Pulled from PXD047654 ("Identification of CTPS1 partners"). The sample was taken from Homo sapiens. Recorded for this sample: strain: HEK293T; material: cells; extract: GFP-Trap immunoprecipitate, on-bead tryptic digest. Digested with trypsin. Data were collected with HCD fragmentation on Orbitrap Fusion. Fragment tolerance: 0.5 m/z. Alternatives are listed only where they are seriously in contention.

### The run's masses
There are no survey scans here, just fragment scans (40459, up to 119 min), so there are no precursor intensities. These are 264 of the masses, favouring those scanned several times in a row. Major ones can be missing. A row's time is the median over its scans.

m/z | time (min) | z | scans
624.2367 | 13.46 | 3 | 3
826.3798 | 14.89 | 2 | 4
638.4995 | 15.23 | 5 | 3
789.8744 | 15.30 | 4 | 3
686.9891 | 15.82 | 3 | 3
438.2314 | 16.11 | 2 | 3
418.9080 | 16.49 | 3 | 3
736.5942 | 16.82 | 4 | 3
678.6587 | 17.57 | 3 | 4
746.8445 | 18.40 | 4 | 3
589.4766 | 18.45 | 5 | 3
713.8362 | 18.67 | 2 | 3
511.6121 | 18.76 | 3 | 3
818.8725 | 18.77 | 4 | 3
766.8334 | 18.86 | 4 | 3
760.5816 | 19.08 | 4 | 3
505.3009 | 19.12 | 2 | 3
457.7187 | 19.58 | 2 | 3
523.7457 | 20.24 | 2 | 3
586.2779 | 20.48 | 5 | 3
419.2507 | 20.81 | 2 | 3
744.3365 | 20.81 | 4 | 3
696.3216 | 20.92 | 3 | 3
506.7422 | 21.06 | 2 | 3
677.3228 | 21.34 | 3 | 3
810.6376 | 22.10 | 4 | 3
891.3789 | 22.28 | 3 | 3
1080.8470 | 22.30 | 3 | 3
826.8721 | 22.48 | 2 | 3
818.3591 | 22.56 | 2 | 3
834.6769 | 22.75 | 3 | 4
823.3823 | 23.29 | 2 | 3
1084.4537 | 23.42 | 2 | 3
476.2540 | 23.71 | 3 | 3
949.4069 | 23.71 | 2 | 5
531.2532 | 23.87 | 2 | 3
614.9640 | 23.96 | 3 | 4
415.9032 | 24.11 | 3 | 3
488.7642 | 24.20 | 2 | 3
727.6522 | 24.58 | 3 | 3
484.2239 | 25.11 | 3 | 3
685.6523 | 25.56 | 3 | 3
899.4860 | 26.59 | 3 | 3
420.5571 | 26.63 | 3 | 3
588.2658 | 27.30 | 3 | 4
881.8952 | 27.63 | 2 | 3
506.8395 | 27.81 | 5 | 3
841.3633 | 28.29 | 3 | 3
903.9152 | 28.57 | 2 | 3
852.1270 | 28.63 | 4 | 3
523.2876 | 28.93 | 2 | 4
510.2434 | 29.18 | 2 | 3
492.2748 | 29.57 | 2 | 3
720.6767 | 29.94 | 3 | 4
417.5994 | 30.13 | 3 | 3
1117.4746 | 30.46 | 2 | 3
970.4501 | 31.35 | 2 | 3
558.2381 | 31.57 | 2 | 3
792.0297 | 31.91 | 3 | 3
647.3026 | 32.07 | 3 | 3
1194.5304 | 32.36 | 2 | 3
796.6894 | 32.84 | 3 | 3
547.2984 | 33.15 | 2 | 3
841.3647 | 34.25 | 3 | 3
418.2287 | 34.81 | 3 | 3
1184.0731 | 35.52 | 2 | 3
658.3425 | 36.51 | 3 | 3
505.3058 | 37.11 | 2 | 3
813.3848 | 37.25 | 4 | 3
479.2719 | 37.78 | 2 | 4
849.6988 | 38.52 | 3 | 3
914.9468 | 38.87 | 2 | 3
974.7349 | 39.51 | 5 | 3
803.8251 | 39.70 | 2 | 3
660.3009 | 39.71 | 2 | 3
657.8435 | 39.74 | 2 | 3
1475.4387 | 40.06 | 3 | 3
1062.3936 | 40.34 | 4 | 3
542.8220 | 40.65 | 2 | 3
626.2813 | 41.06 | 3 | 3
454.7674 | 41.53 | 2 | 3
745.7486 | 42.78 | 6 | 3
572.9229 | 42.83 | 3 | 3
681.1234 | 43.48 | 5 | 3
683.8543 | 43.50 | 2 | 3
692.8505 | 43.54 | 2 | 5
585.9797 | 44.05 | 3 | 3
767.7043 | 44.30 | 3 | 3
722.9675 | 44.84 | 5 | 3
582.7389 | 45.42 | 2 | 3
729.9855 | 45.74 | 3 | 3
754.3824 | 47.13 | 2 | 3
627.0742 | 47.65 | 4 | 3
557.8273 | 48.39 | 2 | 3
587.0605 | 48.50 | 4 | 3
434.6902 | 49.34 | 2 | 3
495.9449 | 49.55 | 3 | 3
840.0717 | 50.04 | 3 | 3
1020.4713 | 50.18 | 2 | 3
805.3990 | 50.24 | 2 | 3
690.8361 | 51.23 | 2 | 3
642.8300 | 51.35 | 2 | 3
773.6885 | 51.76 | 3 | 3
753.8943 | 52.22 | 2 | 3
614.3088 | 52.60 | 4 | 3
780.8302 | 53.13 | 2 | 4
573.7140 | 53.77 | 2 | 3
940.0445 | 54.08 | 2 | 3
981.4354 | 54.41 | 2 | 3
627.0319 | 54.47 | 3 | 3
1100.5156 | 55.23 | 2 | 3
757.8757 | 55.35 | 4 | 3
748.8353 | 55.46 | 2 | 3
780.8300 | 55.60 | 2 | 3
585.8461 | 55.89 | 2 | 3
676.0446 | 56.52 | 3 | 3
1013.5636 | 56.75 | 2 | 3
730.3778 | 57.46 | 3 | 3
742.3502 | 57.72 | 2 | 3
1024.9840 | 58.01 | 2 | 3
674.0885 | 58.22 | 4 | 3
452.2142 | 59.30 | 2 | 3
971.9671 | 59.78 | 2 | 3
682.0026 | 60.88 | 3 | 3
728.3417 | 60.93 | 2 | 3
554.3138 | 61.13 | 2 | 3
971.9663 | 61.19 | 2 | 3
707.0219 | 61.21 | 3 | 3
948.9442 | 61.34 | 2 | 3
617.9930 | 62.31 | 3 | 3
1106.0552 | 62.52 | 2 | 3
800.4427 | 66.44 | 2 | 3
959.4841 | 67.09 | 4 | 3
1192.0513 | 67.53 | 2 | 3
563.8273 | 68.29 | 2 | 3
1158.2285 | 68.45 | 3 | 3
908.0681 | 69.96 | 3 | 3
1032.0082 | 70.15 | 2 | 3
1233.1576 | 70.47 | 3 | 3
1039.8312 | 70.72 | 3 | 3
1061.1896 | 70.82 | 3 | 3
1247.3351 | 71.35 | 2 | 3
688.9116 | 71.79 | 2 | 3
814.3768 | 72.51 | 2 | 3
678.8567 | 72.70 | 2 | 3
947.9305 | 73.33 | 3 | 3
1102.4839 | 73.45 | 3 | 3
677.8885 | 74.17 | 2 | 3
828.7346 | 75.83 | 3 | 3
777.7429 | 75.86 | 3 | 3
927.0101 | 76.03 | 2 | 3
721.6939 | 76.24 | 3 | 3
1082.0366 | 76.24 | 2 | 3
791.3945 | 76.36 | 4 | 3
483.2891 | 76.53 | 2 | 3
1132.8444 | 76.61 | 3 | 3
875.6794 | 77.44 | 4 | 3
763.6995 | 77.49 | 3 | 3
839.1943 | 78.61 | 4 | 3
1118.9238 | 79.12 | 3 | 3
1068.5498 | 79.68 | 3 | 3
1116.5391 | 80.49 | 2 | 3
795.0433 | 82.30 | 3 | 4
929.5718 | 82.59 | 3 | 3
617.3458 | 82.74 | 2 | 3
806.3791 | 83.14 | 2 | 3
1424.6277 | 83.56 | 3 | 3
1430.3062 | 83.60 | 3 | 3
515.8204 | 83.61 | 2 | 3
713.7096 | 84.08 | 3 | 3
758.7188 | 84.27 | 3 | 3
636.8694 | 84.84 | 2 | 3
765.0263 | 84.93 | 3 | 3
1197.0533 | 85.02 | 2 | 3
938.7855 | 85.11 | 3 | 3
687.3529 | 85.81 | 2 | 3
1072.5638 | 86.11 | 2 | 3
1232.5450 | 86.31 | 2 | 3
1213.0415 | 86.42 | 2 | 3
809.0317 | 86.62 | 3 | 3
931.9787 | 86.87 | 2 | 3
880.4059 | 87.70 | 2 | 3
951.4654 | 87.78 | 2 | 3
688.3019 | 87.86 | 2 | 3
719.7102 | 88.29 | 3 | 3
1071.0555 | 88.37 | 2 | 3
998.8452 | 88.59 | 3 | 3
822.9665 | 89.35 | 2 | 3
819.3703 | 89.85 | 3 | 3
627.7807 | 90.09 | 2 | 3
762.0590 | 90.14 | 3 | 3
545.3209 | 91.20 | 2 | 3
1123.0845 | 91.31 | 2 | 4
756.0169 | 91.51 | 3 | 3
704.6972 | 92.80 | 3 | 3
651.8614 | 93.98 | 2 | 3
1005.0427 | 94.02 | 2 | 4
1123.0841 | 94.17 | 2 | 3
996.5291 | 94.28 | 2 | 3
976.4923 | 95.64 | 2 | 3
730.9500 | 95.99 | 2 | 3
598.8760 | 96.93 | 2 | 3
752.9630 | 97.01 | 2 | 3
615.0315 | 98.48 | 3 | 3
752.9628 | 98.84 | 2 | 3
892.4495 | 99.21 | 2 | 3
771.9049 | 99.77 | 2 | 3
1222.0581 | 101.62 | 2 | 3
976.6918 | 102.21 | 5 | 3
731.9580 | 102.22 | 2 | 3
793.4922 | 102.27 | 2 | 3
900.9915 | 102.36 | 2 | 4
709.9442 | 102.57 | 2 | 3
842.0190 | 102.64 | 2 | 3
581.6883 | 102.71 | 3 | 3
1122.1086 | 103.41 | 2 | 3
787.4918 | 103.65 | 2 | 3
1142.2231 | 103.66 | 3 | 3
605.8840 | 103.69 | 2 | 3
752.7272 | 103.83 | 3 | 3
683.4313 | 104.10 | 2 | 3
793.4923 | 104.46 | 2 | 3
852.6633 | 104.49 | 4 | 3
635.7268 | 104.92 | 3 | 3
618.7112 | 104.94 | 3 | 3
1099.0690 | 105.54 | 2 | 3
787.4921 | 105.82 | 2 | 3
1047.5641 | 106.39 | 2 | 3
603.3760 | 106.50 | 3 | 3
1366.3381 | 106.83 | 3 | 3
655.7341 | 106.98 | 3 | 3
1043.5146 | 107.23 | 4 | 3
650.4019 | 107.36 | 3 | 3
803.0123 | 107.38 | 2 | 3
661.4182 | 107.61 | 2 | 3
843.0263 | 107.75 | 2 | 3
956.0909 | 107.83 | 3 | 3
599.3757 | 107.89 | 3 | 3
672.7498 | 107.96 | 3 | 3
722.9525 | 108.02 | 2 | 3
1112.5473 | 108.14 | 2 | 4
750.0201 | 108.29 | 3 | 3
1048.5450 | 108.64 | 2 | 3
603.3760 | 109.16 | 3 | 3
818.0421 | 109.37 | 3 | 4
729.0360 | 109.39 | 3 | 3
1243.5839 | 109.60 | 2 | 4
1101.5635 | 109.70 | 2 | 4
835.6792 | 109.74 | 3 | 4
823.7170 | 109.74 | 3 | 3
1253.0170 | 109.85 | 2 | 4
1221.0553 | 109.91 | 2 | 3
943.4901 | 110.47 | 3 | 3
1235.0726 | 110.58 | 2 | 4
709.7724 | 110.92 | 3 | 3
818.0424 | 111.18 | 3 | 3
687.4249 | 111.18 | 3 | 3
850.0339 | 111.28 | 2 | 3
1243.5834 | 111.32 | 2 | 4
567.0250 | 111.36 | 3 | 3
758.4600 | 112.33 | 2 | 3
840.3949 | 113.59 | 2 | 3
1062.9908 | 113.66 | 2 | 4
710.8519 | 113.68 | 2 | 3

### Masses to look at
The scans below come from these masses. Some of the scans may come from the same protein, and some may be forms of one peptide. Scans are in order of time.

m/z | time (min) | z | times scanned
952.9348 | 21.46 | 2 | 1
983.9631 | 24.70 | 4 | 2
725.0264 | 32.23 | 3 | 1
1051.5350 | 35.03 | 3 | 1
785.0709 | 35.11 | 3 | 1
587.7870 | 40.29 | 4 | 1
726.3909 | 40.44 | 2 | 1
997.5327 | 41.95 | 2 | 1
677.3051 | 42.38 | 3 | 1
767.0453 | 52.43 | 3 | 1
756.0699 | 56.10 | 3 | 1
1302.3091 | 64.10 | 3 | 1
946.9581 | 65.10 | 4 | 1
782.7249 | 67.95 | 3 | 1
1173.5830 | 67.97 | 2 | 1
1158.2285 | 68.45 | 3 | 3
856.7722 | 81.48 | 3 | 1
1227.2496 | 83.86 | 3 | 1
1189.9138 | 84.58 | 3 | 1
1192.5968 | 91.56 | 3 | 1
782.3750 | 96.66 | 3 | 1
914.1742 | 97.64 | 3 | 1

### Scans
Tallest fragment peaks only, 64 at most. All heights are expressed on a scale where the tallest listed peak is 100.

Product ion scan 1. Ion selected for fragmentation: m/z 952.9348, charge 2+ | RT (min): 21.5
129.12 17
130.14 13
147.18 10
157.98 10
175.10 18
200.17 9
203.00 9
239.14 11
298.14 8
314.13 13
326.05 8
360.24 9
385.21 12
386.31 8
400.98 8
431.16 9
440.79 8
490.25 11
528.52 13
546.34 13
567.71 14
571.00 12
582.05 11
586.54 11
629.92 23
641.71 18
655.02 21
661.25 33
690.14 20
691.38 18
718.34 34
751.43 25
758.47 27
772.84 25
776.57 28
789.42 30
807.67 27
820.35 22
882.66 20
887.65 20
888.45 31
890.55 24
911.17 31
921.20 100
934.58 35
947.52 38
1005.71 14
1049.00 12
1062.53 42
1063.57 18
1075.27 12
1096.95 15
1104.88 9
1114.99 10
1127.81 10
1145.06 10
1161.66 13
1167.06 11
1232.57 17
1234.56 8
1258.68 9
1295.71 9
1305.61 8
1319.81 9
Candidate sequences: none found

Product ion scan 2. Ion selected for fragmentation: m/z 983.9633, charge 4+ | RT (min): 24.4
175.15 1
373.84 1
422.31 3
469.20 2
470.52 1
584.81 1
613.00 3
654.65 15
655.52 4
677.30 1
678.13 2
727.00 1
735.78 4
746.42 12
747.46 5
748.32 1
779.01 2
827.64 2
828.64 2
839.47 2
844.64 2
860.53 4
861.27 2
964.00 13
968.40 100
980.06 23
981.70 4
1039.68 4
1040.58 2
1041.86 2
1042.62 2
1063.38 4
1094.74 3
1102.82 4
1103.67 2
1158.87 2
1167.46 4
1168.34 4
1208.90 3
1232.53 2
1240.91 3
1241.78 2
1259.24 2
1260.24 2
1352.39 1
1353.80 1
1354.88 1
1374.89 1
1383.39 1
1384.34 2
Candidate sequences:
1. RPQYSNPPVQGEVM[+15.9949]EGADNQGAGEQGRPVRQNMYR isolated at M+1 | 0.50
2. RPQYSNPPVQGEVM[+15.9949]EGADNQGAGEQ[+0.9840]GRPVRQNMYR | 0.10
3. RPQYSNPPVQGEVM[+15.9949]EGADNQGAGEQGR[+0.9840]PVRQNMYR | 0.10
4. RPQYSNPPVQGEVM[+15.9949]EGADNQGAGEQGRPVRQN[+0.9840]MYR | 0.05
Peak identities (first sequence):
- y3, 469.20
- y8, 1063.38
- y17(3+), 654.65
- y20(2+), 1102.82
- y22(2+), 1240.91
- y34(3+), 1259.24
- b6, 746.42
- b7(2+), 422.31
- b9, 1039.68
- b11(2+), 613.00
- b6 isotope, 747.46
- b9 isotope, 1040.58

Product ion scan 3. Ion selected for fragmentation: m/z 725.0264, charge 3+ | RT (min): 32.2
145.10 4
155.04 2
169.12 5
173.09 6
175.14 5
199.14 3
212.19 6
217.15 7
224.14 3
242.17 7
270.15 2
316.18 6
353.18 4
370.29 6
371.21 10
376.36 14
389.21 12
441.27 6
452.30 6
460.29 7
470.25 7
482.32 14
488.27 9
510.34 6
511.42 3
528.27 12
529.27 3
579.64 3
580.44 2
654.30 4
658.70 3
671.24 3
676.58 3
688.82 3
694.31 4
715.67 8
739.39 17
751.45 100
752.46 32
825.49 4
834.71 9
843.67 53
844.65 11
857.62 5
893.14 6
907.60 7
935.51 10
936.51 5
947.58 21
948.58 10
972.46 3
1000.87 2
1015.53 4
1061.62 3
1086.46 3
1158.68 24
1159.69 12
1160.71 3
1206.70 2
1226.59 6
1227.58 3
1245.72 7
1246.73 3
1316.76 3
Candidate sequences:
1. ATSEVPGSQASPNPVPGDGLHR | 0.99
Peak identities:
- y1, 175.14
- y4, 482.32
- y6, 654.30
- y7, 751.45
- y7(2+), 376.36
- y9, 947.58
- y10, 1061.62
- y11, 1158.68
- y12, 1245.72
- y13, 1316.76
- y17(2+), 843.67
- y18(2+), 893.14
- b2, 173.09
- b4, 389.21
- b5, 488.27
- b11, 1015.53
- b13, 1226.59
- y17-H2O(2+), 834.71
- b2-H2O, 155.04
- b4-H2O, 371.21
- b5-H2O, 470.25
- a2, 145.10
- a5, 460.29
- y7 isotope, 752.46
- y9 isotope, 948.58
- y11 isotope, 1159.69
- b13 isotope, 1227.58
- y12 isotope, 1246.73

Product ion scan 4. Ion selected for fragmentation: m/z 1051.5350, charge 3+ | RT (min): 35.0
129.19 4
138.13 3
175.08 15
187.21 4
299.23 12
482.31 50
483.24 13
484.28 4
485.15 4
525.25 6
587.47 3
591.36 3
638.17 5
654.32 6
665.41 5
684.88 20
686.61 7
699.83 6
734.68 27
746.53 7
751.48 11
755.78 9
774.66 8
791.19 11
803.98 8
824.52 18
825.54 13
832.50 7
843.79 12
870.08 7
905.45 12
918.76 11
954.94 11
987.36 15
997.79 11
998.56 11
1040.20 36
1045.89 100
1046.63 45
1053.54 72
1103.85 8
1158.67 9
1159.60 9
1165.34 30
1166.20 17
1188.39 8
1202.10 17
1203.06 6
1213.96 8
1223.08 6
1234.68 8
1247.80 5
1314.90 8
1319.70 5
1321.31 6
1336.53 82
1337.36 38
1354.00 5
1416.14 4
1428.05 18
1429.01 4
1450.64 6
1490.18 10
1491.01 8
Relative to scan 3, this peptide measures about 979.53 Da heavier. Shared peaks include that scan's y1, y4, y6, y7, y11 and y17(2+).
Candidate sequences:
1. AARPEIADRATSEVPGSQASPNPVPGDGLHR | 0.99
Peak identities:
- y1, 175.08
- y4, 482.31
- y6, 654.32
- y7, 751.48
- y11, 1158.67
- y17(2+), 843.79
- y23(2+), 1165.34
- y26(2+), 1314.90
- y28(2+), 1428.05
- b3, 299.23
- b5, 525.25
- b8, 824.52
- b13(2+), 684.88
- b14(2+), 734.68
- b18(2+), 918.76
- b19(2+), 954.94
- b20(2+), 997.79
- b21(2+), 1046.63
- b22(2+), 1103.85
- b24(2+), 1202.10
- b27(2+), 1336.53
- b30(2+), 1490.18
- y8-H2O, 832.50
- b14-NH3, 1450.64
- parent-H2O(3+), 1045.89
- y4 isotope, 483.24

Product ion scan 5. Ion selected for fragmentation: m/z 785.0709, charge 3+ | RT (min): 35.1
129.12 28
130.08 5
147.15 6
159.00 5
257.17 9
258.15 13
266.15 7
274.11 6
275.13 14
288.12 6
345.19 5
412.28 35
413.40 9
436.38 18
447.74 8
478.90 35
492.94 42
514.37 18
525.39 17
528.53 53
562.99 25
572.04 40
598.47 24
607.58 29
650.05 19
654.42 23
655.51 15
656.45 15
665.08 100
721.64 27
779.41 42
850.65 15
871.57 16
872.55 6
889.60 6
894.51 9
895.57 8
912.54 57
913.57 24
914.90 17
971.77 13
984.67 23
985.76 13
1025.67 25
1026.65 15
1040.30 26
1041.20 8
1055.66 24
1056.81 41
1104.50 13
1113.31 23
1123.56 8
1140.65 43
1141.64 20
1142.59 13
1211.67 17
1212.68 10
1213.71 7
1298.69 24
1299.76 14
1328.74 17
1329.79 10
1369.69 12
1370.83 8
Candidate sequences:
1. KLADRESALASADLEEEIHQK | 0.99
Peak identities:
- y1, 147.15
- y2, 275.13
- y3, 412.28
- y4, 525.39
- y5, 654.42
- y7, 912.54
- y8, 1025.67
- y9, 1140.65
- y10, 1211.67
- y11, 1298.69
- y11(2+), 650.05
- y12, 1369.69
- y19(2+), 1056.81
- y20(2+), 1113.31
- b8, 871.57
- b8(2+), 436.38
- b9, 984.67
- b9(2+), 492.94
- b10, 1055.66
- b10(2+), 528.53
- b11(2+), 572.04
- b12(2+), 607.58
- b13, 1328.74
- b13(2+), 665.08
- b14(2+), 721.64
- b16(2+), 850.65
- b17(2+), 914.90
- b18(2+), 971.77
- b19(2+), 1040.30
- y2-H2O, 257.17
- y2-NH3, 258.15
- y7-H2O, 894.51
- y9-NH3, 1123.56
- b11-H2O(2+), 562.99
- b12-H2O(2+), 598.47
- y1-H2O or y2-H2O(2+), 129.12
- parent-H2O(3+), 779.41
- y3 isotope, 413.40
- b8 isotope, 872.55
- y7 isotope, 913.57
- b9 isotope, 985.76
- y8 isotope, 1026.65
- y9 isotope, 1141.64
- y10 isotope, 1212.68
- y11 isotope, 1299.76
- b13 isotope, 1329.79
- y12 isotope, 1370.83

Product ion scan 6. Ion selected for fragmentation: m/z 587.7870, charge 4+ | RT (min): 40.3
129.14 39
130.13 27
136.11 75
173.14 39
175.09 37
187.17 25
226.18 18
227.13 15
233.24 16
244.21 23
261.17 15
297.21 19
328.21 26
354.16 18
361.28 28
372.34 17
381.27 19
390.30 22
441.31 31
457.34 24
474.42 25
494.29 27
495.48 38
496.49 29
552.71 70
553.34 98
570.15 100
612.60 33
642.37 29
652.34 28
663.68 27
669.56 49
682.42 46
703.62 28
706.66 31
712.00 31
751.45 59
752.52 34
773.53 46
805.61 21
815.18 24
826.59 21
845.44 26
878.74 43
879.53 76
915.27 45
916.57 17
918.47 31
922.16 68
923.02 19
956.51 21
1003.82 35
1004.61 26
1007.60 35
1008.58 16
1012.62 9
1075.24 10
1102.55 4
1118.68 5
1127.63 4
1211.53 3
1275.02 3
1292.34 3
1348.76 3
Candidate sequences: no reliable match

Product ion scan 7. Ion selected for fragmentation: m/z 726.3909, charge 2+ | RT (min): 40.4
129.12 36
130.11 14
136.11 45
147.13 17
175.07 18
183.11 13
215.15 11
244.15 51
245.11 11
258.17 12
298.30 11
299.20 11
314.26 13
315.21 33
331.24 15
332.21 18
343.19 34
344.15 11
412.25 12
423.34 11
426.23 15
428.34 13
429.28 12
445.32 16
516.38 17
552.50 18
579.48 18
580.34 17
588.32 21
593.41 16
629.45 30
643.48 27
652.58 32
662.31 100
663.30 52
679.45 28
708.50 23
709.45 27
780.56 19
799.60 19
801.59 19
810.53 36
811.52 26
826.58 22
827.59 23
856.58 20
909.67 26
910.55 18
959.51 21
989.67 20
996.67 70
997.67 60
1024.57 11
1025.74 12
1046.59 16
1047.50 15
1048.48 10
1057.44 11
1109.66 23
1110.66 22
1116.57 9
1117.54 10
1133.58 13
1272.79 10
Candidate sequences:
1. AGDVISVYSDIKGK | 0.99
Peak identities:
- y1, 147.13
- y3, 332.21
- y4, 445.32
- y7, 810.53
- y8, 909.67
- y9, 996.67
- y10, 1109.66
- y12(2+), 662.31
- b2, 129.12
- b3, 244.15
- b4, 343.19
- y3-H2O, 314.26
- y6-H2O, 629.45
- a4 or y3-NH3, 315.21
- a5 or y4-NH3, 428.34
- immonium Y, 136.11
- y8 isotope, 910.55

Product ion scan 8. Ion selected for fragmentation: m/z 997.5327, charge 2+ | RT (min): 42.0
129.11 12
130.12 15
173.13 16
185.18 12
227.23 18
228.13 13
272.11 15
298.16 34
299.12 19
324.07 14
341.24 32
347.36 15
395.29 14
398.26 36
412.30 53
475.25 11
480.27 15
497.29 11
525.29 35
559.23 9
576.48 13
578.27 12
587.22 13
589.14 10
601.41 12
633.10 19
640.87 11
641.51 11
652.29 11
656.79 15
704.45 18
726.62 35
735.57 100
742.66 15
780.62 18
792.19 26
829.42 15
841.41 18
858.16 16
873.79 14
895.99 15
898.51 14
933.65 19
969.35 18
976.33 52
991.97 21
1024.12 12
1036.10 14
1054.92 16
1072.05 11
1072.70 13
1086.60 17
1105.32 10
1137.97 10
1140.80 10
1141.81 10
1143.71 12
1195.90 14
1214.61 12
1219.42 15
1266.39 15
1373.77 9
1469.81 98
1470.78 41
Candidate sequences:
1. ALLNLPGTQTSGEAKDGPPK | 0.99
Peak identities:
- y3, 341.24
- y4, 398.26
- y6, 641.51
- y8, 841.41
- y9, 898.51
- y11, 1086.60
- y12, 1214.61
- y15, 1469.81
- y15(2+), 735.57
- y16(2+), 792.19
- b2, 185.18
- b3, 298.16
- b4, 412.30
- b5, 525.29
- b8, 780.62
- y1-H2O, 129.11
- y1-NH3, 130.12
- y2-NH3, 227.23
- y15-H2O(2+), 726.62
- b4-NH3, 395.29
- a5, 497.29
- y15 isotope, 1470.78

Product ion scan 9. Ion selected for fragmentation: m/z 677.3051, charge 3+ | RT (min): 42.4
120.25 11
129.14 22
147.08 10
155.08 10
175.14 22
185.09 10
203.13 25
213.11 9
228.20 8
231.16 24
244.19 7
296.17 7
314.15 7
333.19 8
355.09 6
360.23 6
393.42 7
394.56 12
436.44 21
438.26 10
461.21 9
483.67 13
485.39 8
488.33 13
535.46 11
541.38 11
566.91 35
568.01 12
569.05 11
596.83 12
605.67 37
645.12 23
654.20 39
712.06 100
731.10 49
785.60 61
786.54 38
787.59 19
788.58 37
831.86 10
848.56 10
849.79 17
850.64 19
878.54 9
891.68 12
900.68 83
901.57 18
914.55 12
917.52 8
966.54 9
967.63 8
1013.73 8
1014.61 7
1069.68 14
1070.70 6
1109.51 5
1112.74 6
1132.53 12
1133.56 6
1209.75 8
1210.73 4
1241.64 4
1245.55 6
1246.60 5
Candidate sequences:
1. TETEFPDEDEETRLYR | 0.99
Peak identities:
- y1, 175.14
- y7, 966.54
- y7(2+), 483.67
- y8(2+), 541.38
- y9(2+), 605.67
- y11(2+), 712.06
- y12(2+), 785.60
- y13(2+), 849.79
- y13(3+), 566.91
- y14(2+), 900.68
- b2, 231.16
- b4, 461.21
- b2-H2O, 213.11
- b3-H2O, 314.15
- a2, 203.13
- immonium F, 120.25

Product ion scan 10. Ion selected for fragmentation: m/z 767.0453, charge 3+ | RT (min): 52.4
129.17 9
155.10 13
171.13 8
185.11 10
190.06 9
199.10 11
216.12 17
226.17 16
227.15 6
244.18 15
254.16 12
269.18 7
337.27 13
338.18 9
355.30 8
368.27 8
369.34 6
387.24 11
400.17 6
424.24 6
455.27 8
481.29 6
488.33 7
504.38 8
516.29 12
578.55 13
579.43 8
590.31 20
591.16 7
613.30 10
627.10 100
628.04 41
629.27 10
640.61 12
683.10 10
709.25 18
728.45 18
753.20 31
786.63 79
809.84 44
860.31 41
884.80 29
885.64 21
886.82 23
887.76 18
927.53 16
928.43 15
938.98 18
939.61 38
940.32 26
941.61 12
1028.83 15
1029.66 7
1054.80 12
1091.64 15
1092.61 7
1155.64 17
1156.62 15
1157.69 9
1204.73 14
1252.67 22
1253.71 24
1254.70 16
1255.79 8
Candidate sequences:
1. NESSYFPGNVLTSTAVKDQNK | 0.90
Peak identities:
- y4, 504.38
- y10, 1091.64
- y11, 1204.73
- y15(2+), 786.63
- y16(2+), 860.31
- y17(2+), 941.61
- y19(2+), 1028.83
- b2, 244.18
- b6, 728.45
- y1-H2O, 129.17
- b2-H2O, 226.17
- b4-H2O, 400.17
- a2, 216.12
- y10 isotope, 1092.61

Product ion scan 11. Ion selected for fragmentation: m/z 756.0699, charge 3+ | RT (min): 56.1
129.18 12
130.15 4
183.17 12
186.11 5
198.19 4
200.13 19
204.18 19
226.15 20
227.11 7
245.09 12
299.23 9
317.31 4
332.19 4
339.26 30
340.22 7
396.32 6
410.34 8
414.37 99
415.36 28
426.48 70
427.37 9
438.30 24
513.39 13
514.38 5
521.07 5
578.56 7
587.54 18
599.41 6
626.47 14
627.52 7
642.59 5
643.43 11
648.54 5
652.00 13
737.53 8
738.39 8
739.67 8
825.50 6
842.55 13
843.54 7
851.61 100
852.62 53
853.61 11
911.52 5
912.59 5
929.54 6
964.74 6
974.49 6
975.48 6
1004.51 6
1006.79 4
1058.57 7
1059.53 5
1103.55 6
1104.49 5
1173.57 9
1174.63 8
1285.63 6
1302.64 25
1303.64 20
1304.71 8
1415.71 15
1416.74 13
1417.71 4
Candidate sequences:
1. AQVKATNESEDEIPQLVPIGK | 0.99
Peak identities:
- y2, 204.18
- y3, 317.31
- y4, 414.37
- y5, 513.39
- y6, 626.47
- y8, 851.61
- y8(2+), 426.48
- y9, 964.74
- b2, 200.13
- b3, 299.23
- b6, 599.41
- b8, 842.55
- b9, 929.54
- b10, 1058.57
- b11, 1173.57
- b11(2+), 587.54
- b12, 1302.64
- b12(2+), 652.00
- b13, 1415.71
- y1-H2O, 129.18
- y2-H2O, 186.11
- y4-H2O, 396.32
- y7-NH3, 737.53
- b2-NH3, 183.17
- b4-NH3, 410.34
- b12-NH3, 1285.63
- y4 isotope, 415.36
- y5 isotope, 514.38
- y6 isotope, 627.52
- b8 isotope, 843.54
- y8 isotope, 852.62
- b10 isotope, 1059.53
- b12 isotope, 1303.64
- b13 isotope, 1416.74

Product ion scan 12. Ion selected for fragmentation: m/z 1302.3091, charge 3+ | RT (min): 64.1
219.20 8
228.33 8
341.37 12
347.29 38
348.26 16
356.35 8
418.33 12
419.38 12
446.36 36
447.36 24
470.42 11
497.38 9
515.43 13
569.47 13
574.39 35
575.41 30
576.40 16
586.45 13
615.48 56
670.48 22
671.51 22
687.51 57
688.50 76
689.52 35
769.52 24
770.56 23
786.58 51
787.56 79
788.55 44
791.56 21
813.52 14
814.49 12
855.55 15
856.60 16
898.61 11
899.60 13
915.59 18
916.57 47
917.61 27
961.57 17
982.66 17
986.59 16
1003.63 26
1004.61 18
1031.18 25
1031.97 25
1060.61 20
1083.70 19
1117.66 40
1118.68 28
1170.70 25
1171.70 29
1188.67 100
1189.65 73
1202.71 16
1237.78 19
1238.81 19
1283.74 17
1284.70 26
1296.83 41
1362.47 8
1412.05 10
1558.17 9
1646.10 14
Candidate sequences:
1. YLRSVGDGETVEFDVVEGEKGAEAANVTGPGGVPVQGSK | 0.60
Peak identities:
- y6, 615.48
- y11, 982.66
- y12, 1083.70
- y14, 1296.83
- y32(2+), 1558.17
- b7, 791.56
- b26(2+), 1362.47
- b27(2+), 1412.05
- b33(2+), 1646.10
- b10-H2O, 1060.61

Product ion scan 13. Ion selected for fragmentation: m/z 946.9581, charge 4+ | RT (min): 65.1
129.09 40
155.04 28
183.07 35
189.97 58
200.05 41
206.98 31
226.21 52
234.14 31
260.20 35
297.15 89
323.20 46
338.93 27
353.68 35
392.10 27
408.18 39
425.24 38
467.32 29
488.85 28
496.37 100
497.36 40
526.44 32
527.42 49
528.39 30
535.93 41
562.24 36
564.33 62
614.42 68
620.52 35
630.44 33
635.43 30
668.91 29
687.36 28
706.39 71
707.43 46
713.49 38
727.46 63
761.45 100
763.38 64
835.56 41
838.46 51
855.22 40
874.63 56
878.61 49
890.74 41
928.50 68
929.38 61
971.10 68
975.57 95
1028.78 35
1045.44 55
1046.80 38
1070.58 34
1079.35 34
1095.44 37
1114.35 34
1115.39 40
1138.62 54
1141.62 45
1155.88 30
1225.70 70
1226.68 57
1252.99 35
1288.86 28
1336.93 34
Candidate sequences:
1. AQPGAAPGIYQQSAEASSSQGTAANSQSYTIM[+15.9949]SPAVLK isolated at M+1 | 0.45
2. AQPGAAPGIYQQSAEASSSQGTAAN[+0.9840]SQSYTIM[+15.9949]SPAVLK | 0.25
3. AQPGAAPGIYQQSAEASSSQGTAANSQ[+0.9840]SYTIM[+15.9949]SPAVLK | 0.10
Peak identities (first sequence):
- y2, 260.20
- y5, 527.42
- y6, 614.42
- y7, 761.45
- y8, 874.63
- y9, 975.57
- y10, 1138.62
- y11, 1225.70
- y21(2+), 1079.35
- b2, 200.05
- b3, 297.15
- b5, 425.24
- b6, 496.37
- b9, 763.38
- y1-H2O, 129.09
- b6 isotope, 497.36
- y11 isotope, 1226.68

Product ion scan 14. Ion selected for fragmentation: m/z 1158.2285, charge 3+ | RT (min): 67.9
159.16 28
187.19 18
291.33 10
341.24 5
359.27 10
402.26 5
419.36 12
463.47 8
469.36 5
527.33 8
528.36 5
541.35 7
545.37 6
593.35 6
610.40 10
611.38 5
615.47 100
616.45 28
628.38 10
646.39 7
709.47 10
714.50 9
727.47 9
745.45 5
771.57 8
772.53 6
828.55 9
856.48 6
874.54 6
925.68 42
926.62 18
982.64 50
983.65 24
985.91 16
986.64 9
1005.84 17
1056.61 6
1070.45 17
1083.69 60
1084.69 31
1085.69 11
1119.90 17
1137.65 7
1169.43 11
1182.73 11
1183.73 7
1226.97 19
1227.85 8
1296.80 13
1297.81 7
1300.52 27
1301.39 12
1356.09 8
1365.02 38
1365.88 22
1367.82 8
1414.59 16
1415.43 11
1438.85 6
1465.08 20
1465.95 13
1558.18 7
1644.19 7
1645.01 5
Candidate sequences:
1. SVGDGETVEFDVVEGEKGAEAANVTGPGGVPVQGSK | 0.99
Peak identities:
- y3, 291.33
- y4, 419.36
- y6, 615.47
- y7, 714.50
- y8, 771.57
- y9, 828.55
- y10, 925.68
- y10(2+), 463.47
- y11, 982.64
- y12, 1083.69
- y13, 1182.73
- y14, 1296.80
- y15, 1367.82
- y16, 1438.85
- y22(2+), 1005.84
- y23(2+), 1070.45
- y24(2+), 1119.90
- y25(2+), 1169.43
- y26(2+), 1226.97
- y27(2+), 1300.52
- y28(2+), 1365.02
- y29(2+), 1414.59
- y30(2+), 1465.08
- y32(2+), 1558.18
- y34(2+), 1644.19
- b2, 187.19
- b4, 359.27
- b6, 545.37
- b7, 646.39
- b8, 745.45
- b9, 874.54
- y4-NH3, 402.26
- b4-H2O, 341.24
- b6-H2O, 527.33
- b7-H2O, 628.38
- b8-H2O, 727.47
- b9-H2O, 856.48
- a2, 159.16
- y6 isotope, 616.45
- y10 isotope, 926.62
- y11 isotope, 983.65
- y12 isotope, 1084.69
- y13 isotope, 1183.73
- y14 isotope, 1297.81

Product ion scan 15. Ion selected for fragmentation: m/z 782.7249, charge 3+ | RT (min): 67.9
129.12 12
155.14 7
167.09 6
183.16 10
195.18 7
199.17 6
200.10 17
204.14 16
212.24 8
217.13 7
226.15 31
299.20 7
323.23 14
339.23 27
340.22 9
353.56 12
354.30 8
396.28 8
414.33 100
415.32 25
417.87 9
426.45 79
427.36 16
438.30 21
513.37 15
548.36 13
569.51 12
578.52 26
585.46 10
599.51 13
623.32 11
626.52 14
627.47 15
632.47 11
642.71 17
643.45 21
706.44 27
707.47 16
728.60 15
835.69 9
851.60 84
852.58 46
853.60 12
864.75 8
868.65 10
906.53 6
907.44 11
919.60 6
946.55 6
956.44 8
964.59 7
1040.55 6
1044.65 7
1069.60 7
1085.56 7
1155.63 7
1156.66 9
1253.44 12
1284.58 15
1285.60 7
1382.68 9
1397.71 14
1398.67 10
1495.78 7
Relative to scan 11, this peptide measures about 79.97 Da heavier. The peaks in common include that scan's b6, y2, y4, y5, y6, y8, y8(2+) and y9. Shifted by that mass, divided by the ion's charge: scan 11's b11 to 1253.44, b11(2+) to 627.47, b12 to 1382.68, b13 to 1495.78.
Candidate sequences:
1. AQVKATNES[+79.9663]EDEIPQLVPIGK | 0.70
2. AQVKAT[+79.9663]NESEDEIPQLVPIGK | 0.20
The fragments leave the site open.
Peak identities (first sequence):
- y2, 204.14
- y4, 414.33
- y5, 513.37
- y6, 626.52
- y8, 851.60
- y8(2+), 426.45
- y9, 964.59
- b2, 200.10
- b3, 299.20
- b6, 599.51
- b11, 1253.44
- b11(2+), 627.47
- b12, 1382.68
- b13, 1495.78
- y1-H2O, 129.12
- y4-H2O, 396.28
- b2-NH3, 183.16
- b10-H3PO4, 1040.55
- b11-H3PO4, 1155.63
- b11-H3PO4(2+), 578.52
- b12-H3PO4, 1284.58
- b12-H3PO4(2+), 642.71
- b13-H3PO4, 1397.71
- b16-H3PO4(2+), 868.65
- y4 isotope, 415.32
- y8 isotope, 852.58
- b12-H3PO4 isotope, 1285.60
- b13-H3PO4 isotope, 1398.67

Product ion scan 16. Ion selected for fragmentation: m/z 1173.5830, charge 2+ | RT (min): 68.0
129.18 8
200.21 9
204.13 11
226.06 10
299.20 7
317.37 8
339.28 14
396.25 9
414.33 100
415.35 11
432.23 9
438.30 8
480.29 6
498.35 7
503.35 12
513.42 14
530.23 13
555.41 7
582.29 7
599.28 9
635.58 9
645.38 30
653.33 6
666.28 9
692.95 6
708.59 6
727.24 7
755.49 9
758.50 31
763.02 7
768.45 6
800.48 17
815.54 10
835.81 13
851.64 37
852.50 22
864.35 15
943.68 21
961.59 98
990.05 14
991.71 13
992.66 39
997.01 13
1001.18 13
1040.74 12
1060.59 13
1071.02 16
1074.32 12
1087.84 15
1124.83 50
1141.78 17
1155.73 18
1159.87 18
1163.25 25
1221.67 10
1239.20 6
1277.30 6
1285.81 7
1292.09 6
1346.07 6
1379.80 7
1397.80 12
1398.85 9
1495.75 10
Candidate sequences: not identified

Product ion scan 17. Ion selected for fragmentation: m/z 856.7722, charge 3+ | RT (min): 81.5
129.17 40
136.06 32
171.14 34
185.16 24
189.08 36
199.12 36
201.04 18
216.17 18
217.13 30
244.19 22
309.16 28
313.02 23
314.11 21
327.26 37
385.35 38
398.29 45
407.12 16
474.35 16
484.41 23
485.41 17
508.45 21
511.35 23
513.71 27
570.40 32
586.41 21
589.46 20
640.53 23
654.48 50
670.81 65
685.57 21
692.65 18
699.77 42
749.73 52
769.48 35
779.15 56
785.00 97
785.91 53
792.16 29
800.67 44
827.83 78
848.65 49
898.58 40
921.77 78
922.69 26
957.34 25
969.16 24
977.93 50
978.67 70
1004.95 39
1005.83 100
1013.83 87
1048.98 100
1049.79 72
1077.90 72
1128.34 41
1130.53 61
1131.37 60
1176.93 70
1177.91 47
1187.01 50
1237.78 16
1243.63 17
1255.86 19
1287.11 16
Candidate sequences:
1. SEPTQALELTEDDIKEDGIVPLR | 0.99
Peak identities:
- y3, 385.35
- y4, 484.41
- y6, 654.48
- y7, 769.48
- y8, 898.58
- y9(2+), 513.71
- y10(2+), 570.40
- y12(2+), 685.57
- y13(2+), 749.73
- y14(2+), 800.67
- y16(2+), 921.77
- y17(2+), 977.93
- y18(2+), 1013.83
- y19(2+), 1077.90
- y20(2+), 1128.34
- y21(2+), 1176.93
- y21(3+), 785.00
- b2, 217.13
- y11-NH3, 1237.78
- a2, 189.08

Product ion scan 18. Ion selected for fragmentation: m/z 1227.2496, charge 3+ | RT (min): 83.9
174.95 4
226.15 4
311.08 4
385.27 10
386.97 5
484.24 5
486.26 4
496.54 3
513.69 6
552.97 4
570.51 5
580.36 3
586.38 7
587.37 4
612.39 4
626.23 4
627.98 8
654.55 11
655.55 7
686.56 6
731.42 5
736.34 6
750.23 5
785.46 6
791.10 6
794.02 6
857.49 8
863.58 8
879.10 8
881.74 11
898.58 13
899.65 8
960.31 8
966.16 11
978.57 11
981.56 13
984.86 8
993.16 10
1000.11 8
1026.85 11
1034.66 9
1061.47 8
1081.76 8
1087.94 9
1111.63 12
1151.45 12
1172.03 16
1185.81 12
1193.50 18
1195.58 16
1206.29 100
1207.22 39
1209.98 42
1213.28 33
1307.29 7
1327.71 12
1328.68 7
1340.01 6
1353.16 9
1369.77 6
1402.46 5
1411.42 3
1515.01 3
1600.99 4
Candidate sequences:
1. SM[+15.9949]DFEEAERSEPTQALELTEDDIKEDGIVPLR isolated at M+1 | 0.85
Peak identities:
- y3, 385.27
- y6, 654.55
- y8, 898.58
- y9, 1026.85
- y10(2+), 570.51
- y11(2+), 627.98
- y12, 1369.77
- y13(2+), 750.23
- b5, 626.23
- b9, 1111.63
- b11, 1327.71
- b21(2+), 1213.28
- y8-NH3, 881.74
- y8 isotope, 899.65
- b11 isotope, 1328.68

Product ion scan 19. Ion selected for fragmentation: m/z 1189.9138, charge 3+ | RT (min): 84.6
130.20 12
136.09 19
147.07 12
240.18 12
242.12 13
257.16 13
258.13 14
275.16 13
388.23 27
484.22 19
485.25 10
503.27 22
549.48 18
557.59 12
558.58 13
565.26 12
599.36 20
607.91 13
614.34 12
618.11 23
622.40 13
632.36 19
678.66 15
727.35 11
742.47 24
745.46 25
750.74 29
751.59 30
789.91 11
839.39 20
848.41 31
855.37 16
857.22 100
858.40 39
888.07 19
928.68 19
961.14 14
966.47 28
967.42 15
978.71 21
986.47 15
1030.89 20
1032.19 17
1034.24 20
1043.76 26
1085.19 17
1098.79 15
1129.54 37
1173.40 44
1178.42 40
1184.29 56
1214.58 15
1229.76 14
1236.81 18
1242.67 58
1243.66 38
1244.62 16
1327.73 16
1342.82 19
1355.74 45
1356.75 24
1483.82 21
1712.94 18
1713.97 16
Candidate sequences:
1. SYIDRDSEYLLQENEPDGTLDQKLLEDLQK | 0.99
Peak identities:
- y1, 147.07
- y2, 275.16
- y3, 388.23
- y4, 503.27
- y5, 632.36
- y6, 745.46
- y8, 986.47
- y10, 1229.76
- y11, 1342.82
- y15, 1712.94
- y15(2+), 857.22
- y26(3+), 1030.89
- b8, 966.47
- b9, 1129.54
- b9(2+), 565.26
- b10, 1242.67
- b11(2+), 678.66
- b12(2+), 742.47
- b15(2+), 928.68
- y1-NH3, 130.20
- y2-H2O, 257.16
- y2-NH3, 258.13
- y5-H2O, 614.34
- a10, 1214.58
- a11, 1327.73
- y17(2+) or y25(3+), 978.71
- y18-H2O(2+) or b17(2+), 1034.24
- b11 or b23(2+), 1355.74
- b12 or y13-NH3, 1483.82
- parent-H2O(3+), 1184.29
- immonium Y, 136.09
- b8 isotope, 967.42
- b10 isotope, 1243.66
- y15 isotope, 1713.97

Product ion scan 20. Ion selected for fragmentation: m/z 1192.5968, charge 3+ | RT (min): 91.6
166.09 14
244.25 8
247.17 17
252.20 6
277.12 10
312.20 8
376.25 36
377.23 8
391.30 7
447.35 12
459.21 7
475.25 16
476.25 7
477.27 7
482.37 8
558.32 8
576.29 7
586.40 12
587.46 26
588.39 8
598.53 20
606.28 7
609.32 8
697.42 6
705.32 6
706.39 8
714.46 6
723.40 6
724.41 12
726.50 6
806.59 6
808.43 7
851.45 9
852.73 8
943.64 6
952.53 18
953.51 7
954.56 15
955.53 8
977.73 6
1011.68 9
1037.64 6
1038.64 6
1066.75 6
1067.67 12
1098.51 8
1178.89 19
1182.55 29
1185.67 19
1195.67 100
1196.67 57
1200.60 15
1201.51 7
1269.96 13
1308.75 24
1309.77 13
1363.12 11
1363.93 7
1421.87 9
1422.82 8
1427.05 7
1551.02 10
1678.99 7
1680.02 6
Candidate sequences: no confident match

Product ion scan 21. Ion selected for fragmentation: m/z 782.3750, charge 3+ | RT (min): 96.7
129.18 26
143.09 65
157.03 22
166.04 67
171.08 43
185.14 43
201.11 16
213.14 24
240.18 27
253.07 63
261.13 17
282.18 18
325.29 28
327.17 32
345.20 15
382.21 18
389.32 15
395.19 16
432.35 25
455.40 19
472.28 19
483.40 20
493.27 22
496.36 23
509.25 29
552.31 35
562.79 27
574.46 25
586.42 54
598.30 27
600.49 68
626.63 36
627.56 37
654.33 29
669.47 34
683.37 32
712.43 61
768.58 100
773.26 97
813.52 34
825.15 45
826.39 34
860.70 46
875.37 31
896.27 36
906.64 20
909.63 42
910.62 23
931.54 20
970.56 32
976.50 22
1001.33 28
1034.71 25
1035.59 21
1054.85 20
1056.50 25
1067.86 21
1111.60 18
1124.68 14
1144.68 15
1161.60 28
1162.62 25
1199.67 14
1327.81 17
Candidate sequences:
1. GISSPSPINAFLSVDHLGGGGESM[+15.9949] | 0.90
Peak identities:
- y1, 166.04
- y2, 253.07
- y3, 382.21
- y12, 1161.60
- y17(2+), 860.70
- y20(2+), 1001.33
- y23(2+), 1144.68
- b2, 171.08
- b4, 345.20
- y11-H2O, 1056.50
- b3-H2O, 240.18
- b4-H2O, 327.17
- b13-H2O(2+), 627.56
- a2, 143.09
- a7, 598.30
- y12 isotope, 1162.62

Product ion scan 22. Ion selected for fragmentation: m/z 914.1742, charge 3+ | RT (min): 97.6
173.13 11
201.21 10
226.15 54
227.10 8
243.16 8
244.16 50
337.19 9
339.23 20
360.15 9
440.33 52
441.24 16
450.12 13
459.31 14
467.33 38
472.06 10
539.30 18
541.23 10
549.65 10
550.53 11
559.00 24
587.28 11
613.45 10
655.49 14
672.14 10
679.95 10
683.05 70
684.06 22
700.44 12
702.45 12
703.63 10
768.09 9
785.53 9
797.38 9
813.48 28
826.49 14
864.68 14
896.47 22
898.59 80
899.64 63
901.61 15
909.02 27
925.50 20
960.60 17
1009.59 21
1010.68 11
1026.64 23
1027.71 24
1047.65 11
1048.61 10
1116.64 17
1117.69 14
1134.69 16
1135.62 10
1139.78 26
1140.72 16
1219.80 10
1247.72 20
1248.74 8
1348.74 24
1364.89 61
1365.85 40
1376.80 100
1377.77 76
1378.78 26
Candidate sequences:
1. GGTGRLASLFSSLEPQIQPVYVPVPK | 0.99
Peak identities:
- y2, 244.16
- y4, 440.33
- y5, 539.30
- y6, 702.45
- y8, 898.59
- y9, 1026.64
- y10, 1139.78
- y12, 1364.89
- y12(2+), 683.05
- b7, 613.45
- b8, 700.44
- b9, 813.48
- b10, 960.60
- b11, 1047.65
- b12, 1134.69
- b13, 1247.72
- b14, 1376.80
- y2-H2O, 226.15
- y9-NH3, 1009.59
- b12-H2O, 1116.64
- b14-H2O(2+), 679.95
- a9, 785.53
- y4 isotope, 441.24
- y9-NH3 isotope, 1010.68
- b12-H2O isotope, 1117.69
- b12 isotope, 1135.62
- y10 isotope, 1140.72
- b13 isotope, 1248.74
- y12 isotope, 1365.85
- b14 isotope, 1377.77

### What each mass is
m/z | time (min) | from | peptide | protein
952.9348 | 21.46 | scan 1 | unknown | -
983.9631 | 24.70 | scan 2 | RPQYSNPPVQGEVM[+15.9949]EGADNQGAGEQGRPVRQNMYR isolated at M+1 (uncertain) | YBX1, if the peptide is right
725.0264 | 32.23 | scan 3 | ATSEVPGSQASPNPVPGDGLHR | TOE1
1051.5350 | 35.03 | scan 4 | AARPEIADRATSEVPGSQASPNPVPGDGLHR | TOE1
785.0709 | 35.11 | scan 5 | KLADRESALASADLEEEIHQK | RBM34
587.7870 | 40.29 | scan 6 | unknown | -
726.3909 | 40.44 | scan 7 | AGDVISVYSDIKGK | NSUN6
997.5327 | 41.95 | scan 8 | ALLNLPGTQTSGEAKDGPPK | TOE1
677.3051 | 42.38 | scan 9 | TETEFPDEDEETRLYR | RBM33
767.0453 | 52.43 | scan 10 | NESSYFPGNVLTSTAVKDQNK | BLM
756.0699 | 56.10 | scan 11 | AQVKATNESEDEIPQLVPIGK | RSL1D1
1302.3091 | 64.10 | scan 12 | YLRSVGDGETVEFDVVEGEKGAEAANVTGPGGVPVQGSK (uncertain) | YBX1, if the peptide is right
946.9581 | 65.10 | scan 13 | AQPGAAPGIYQQSAEASSSQGTAANSQSYTIM[+15.9949]SPAVLK isolated at M+1 (only a guess) | RBM10, if the peptide is right
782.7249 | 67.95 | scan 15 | AQVKATNES[+79.9663]EDEIPQLVPIGK (site uncertain) | RSL1D1
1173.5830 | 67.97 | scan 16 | unknown | -
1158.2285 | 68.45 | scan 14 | SVGDGETVEFDVVEGEKGAEAANVTGPGGVPVQGSK | YBX1
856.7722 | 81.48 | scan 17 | SEPTQALELTEDDIKEDGIVPLR | TXNL1
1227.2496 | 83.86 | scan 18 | SM[+15.9949]DFEEAERSEPTQALELTEDDIKEDGIVPLR isolated at M+1 | TXNL1
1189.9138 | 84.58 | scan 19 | SYIDRDSEYLLQENEPDGTLDQKLLEDLQK | DHX36
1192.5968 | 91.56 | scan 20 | unknown | -
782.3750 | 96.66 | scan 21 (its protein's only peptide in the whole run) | GISSPSPINAFLSVDHLGGGGESM[+15.9949] | TNRC6A (rests on one peptide)
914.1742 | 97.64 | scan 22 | GGTGRLASLFSSLEPQIQPVYVPVPK | RBM34

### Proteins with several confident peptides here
- Scans 3, 4 and 8: 3 peptides of Target of EGR1 protein 1 (TOE1, Q96GM8). These scans cover residues 348-367 and 409-439 of its 510 residues.
- Scans 5 and 22: 2 peptides of RNA-binding protein 34 (RBM34, P42696). These scans cover residues 51-76 and 118-138 of its 430 residues.
- Scans 17 and 18: 2 peptides of Thioredoxin-like protein 1 (TXNL1, O43396). These scans cover residues 203-234 of its 289 residues.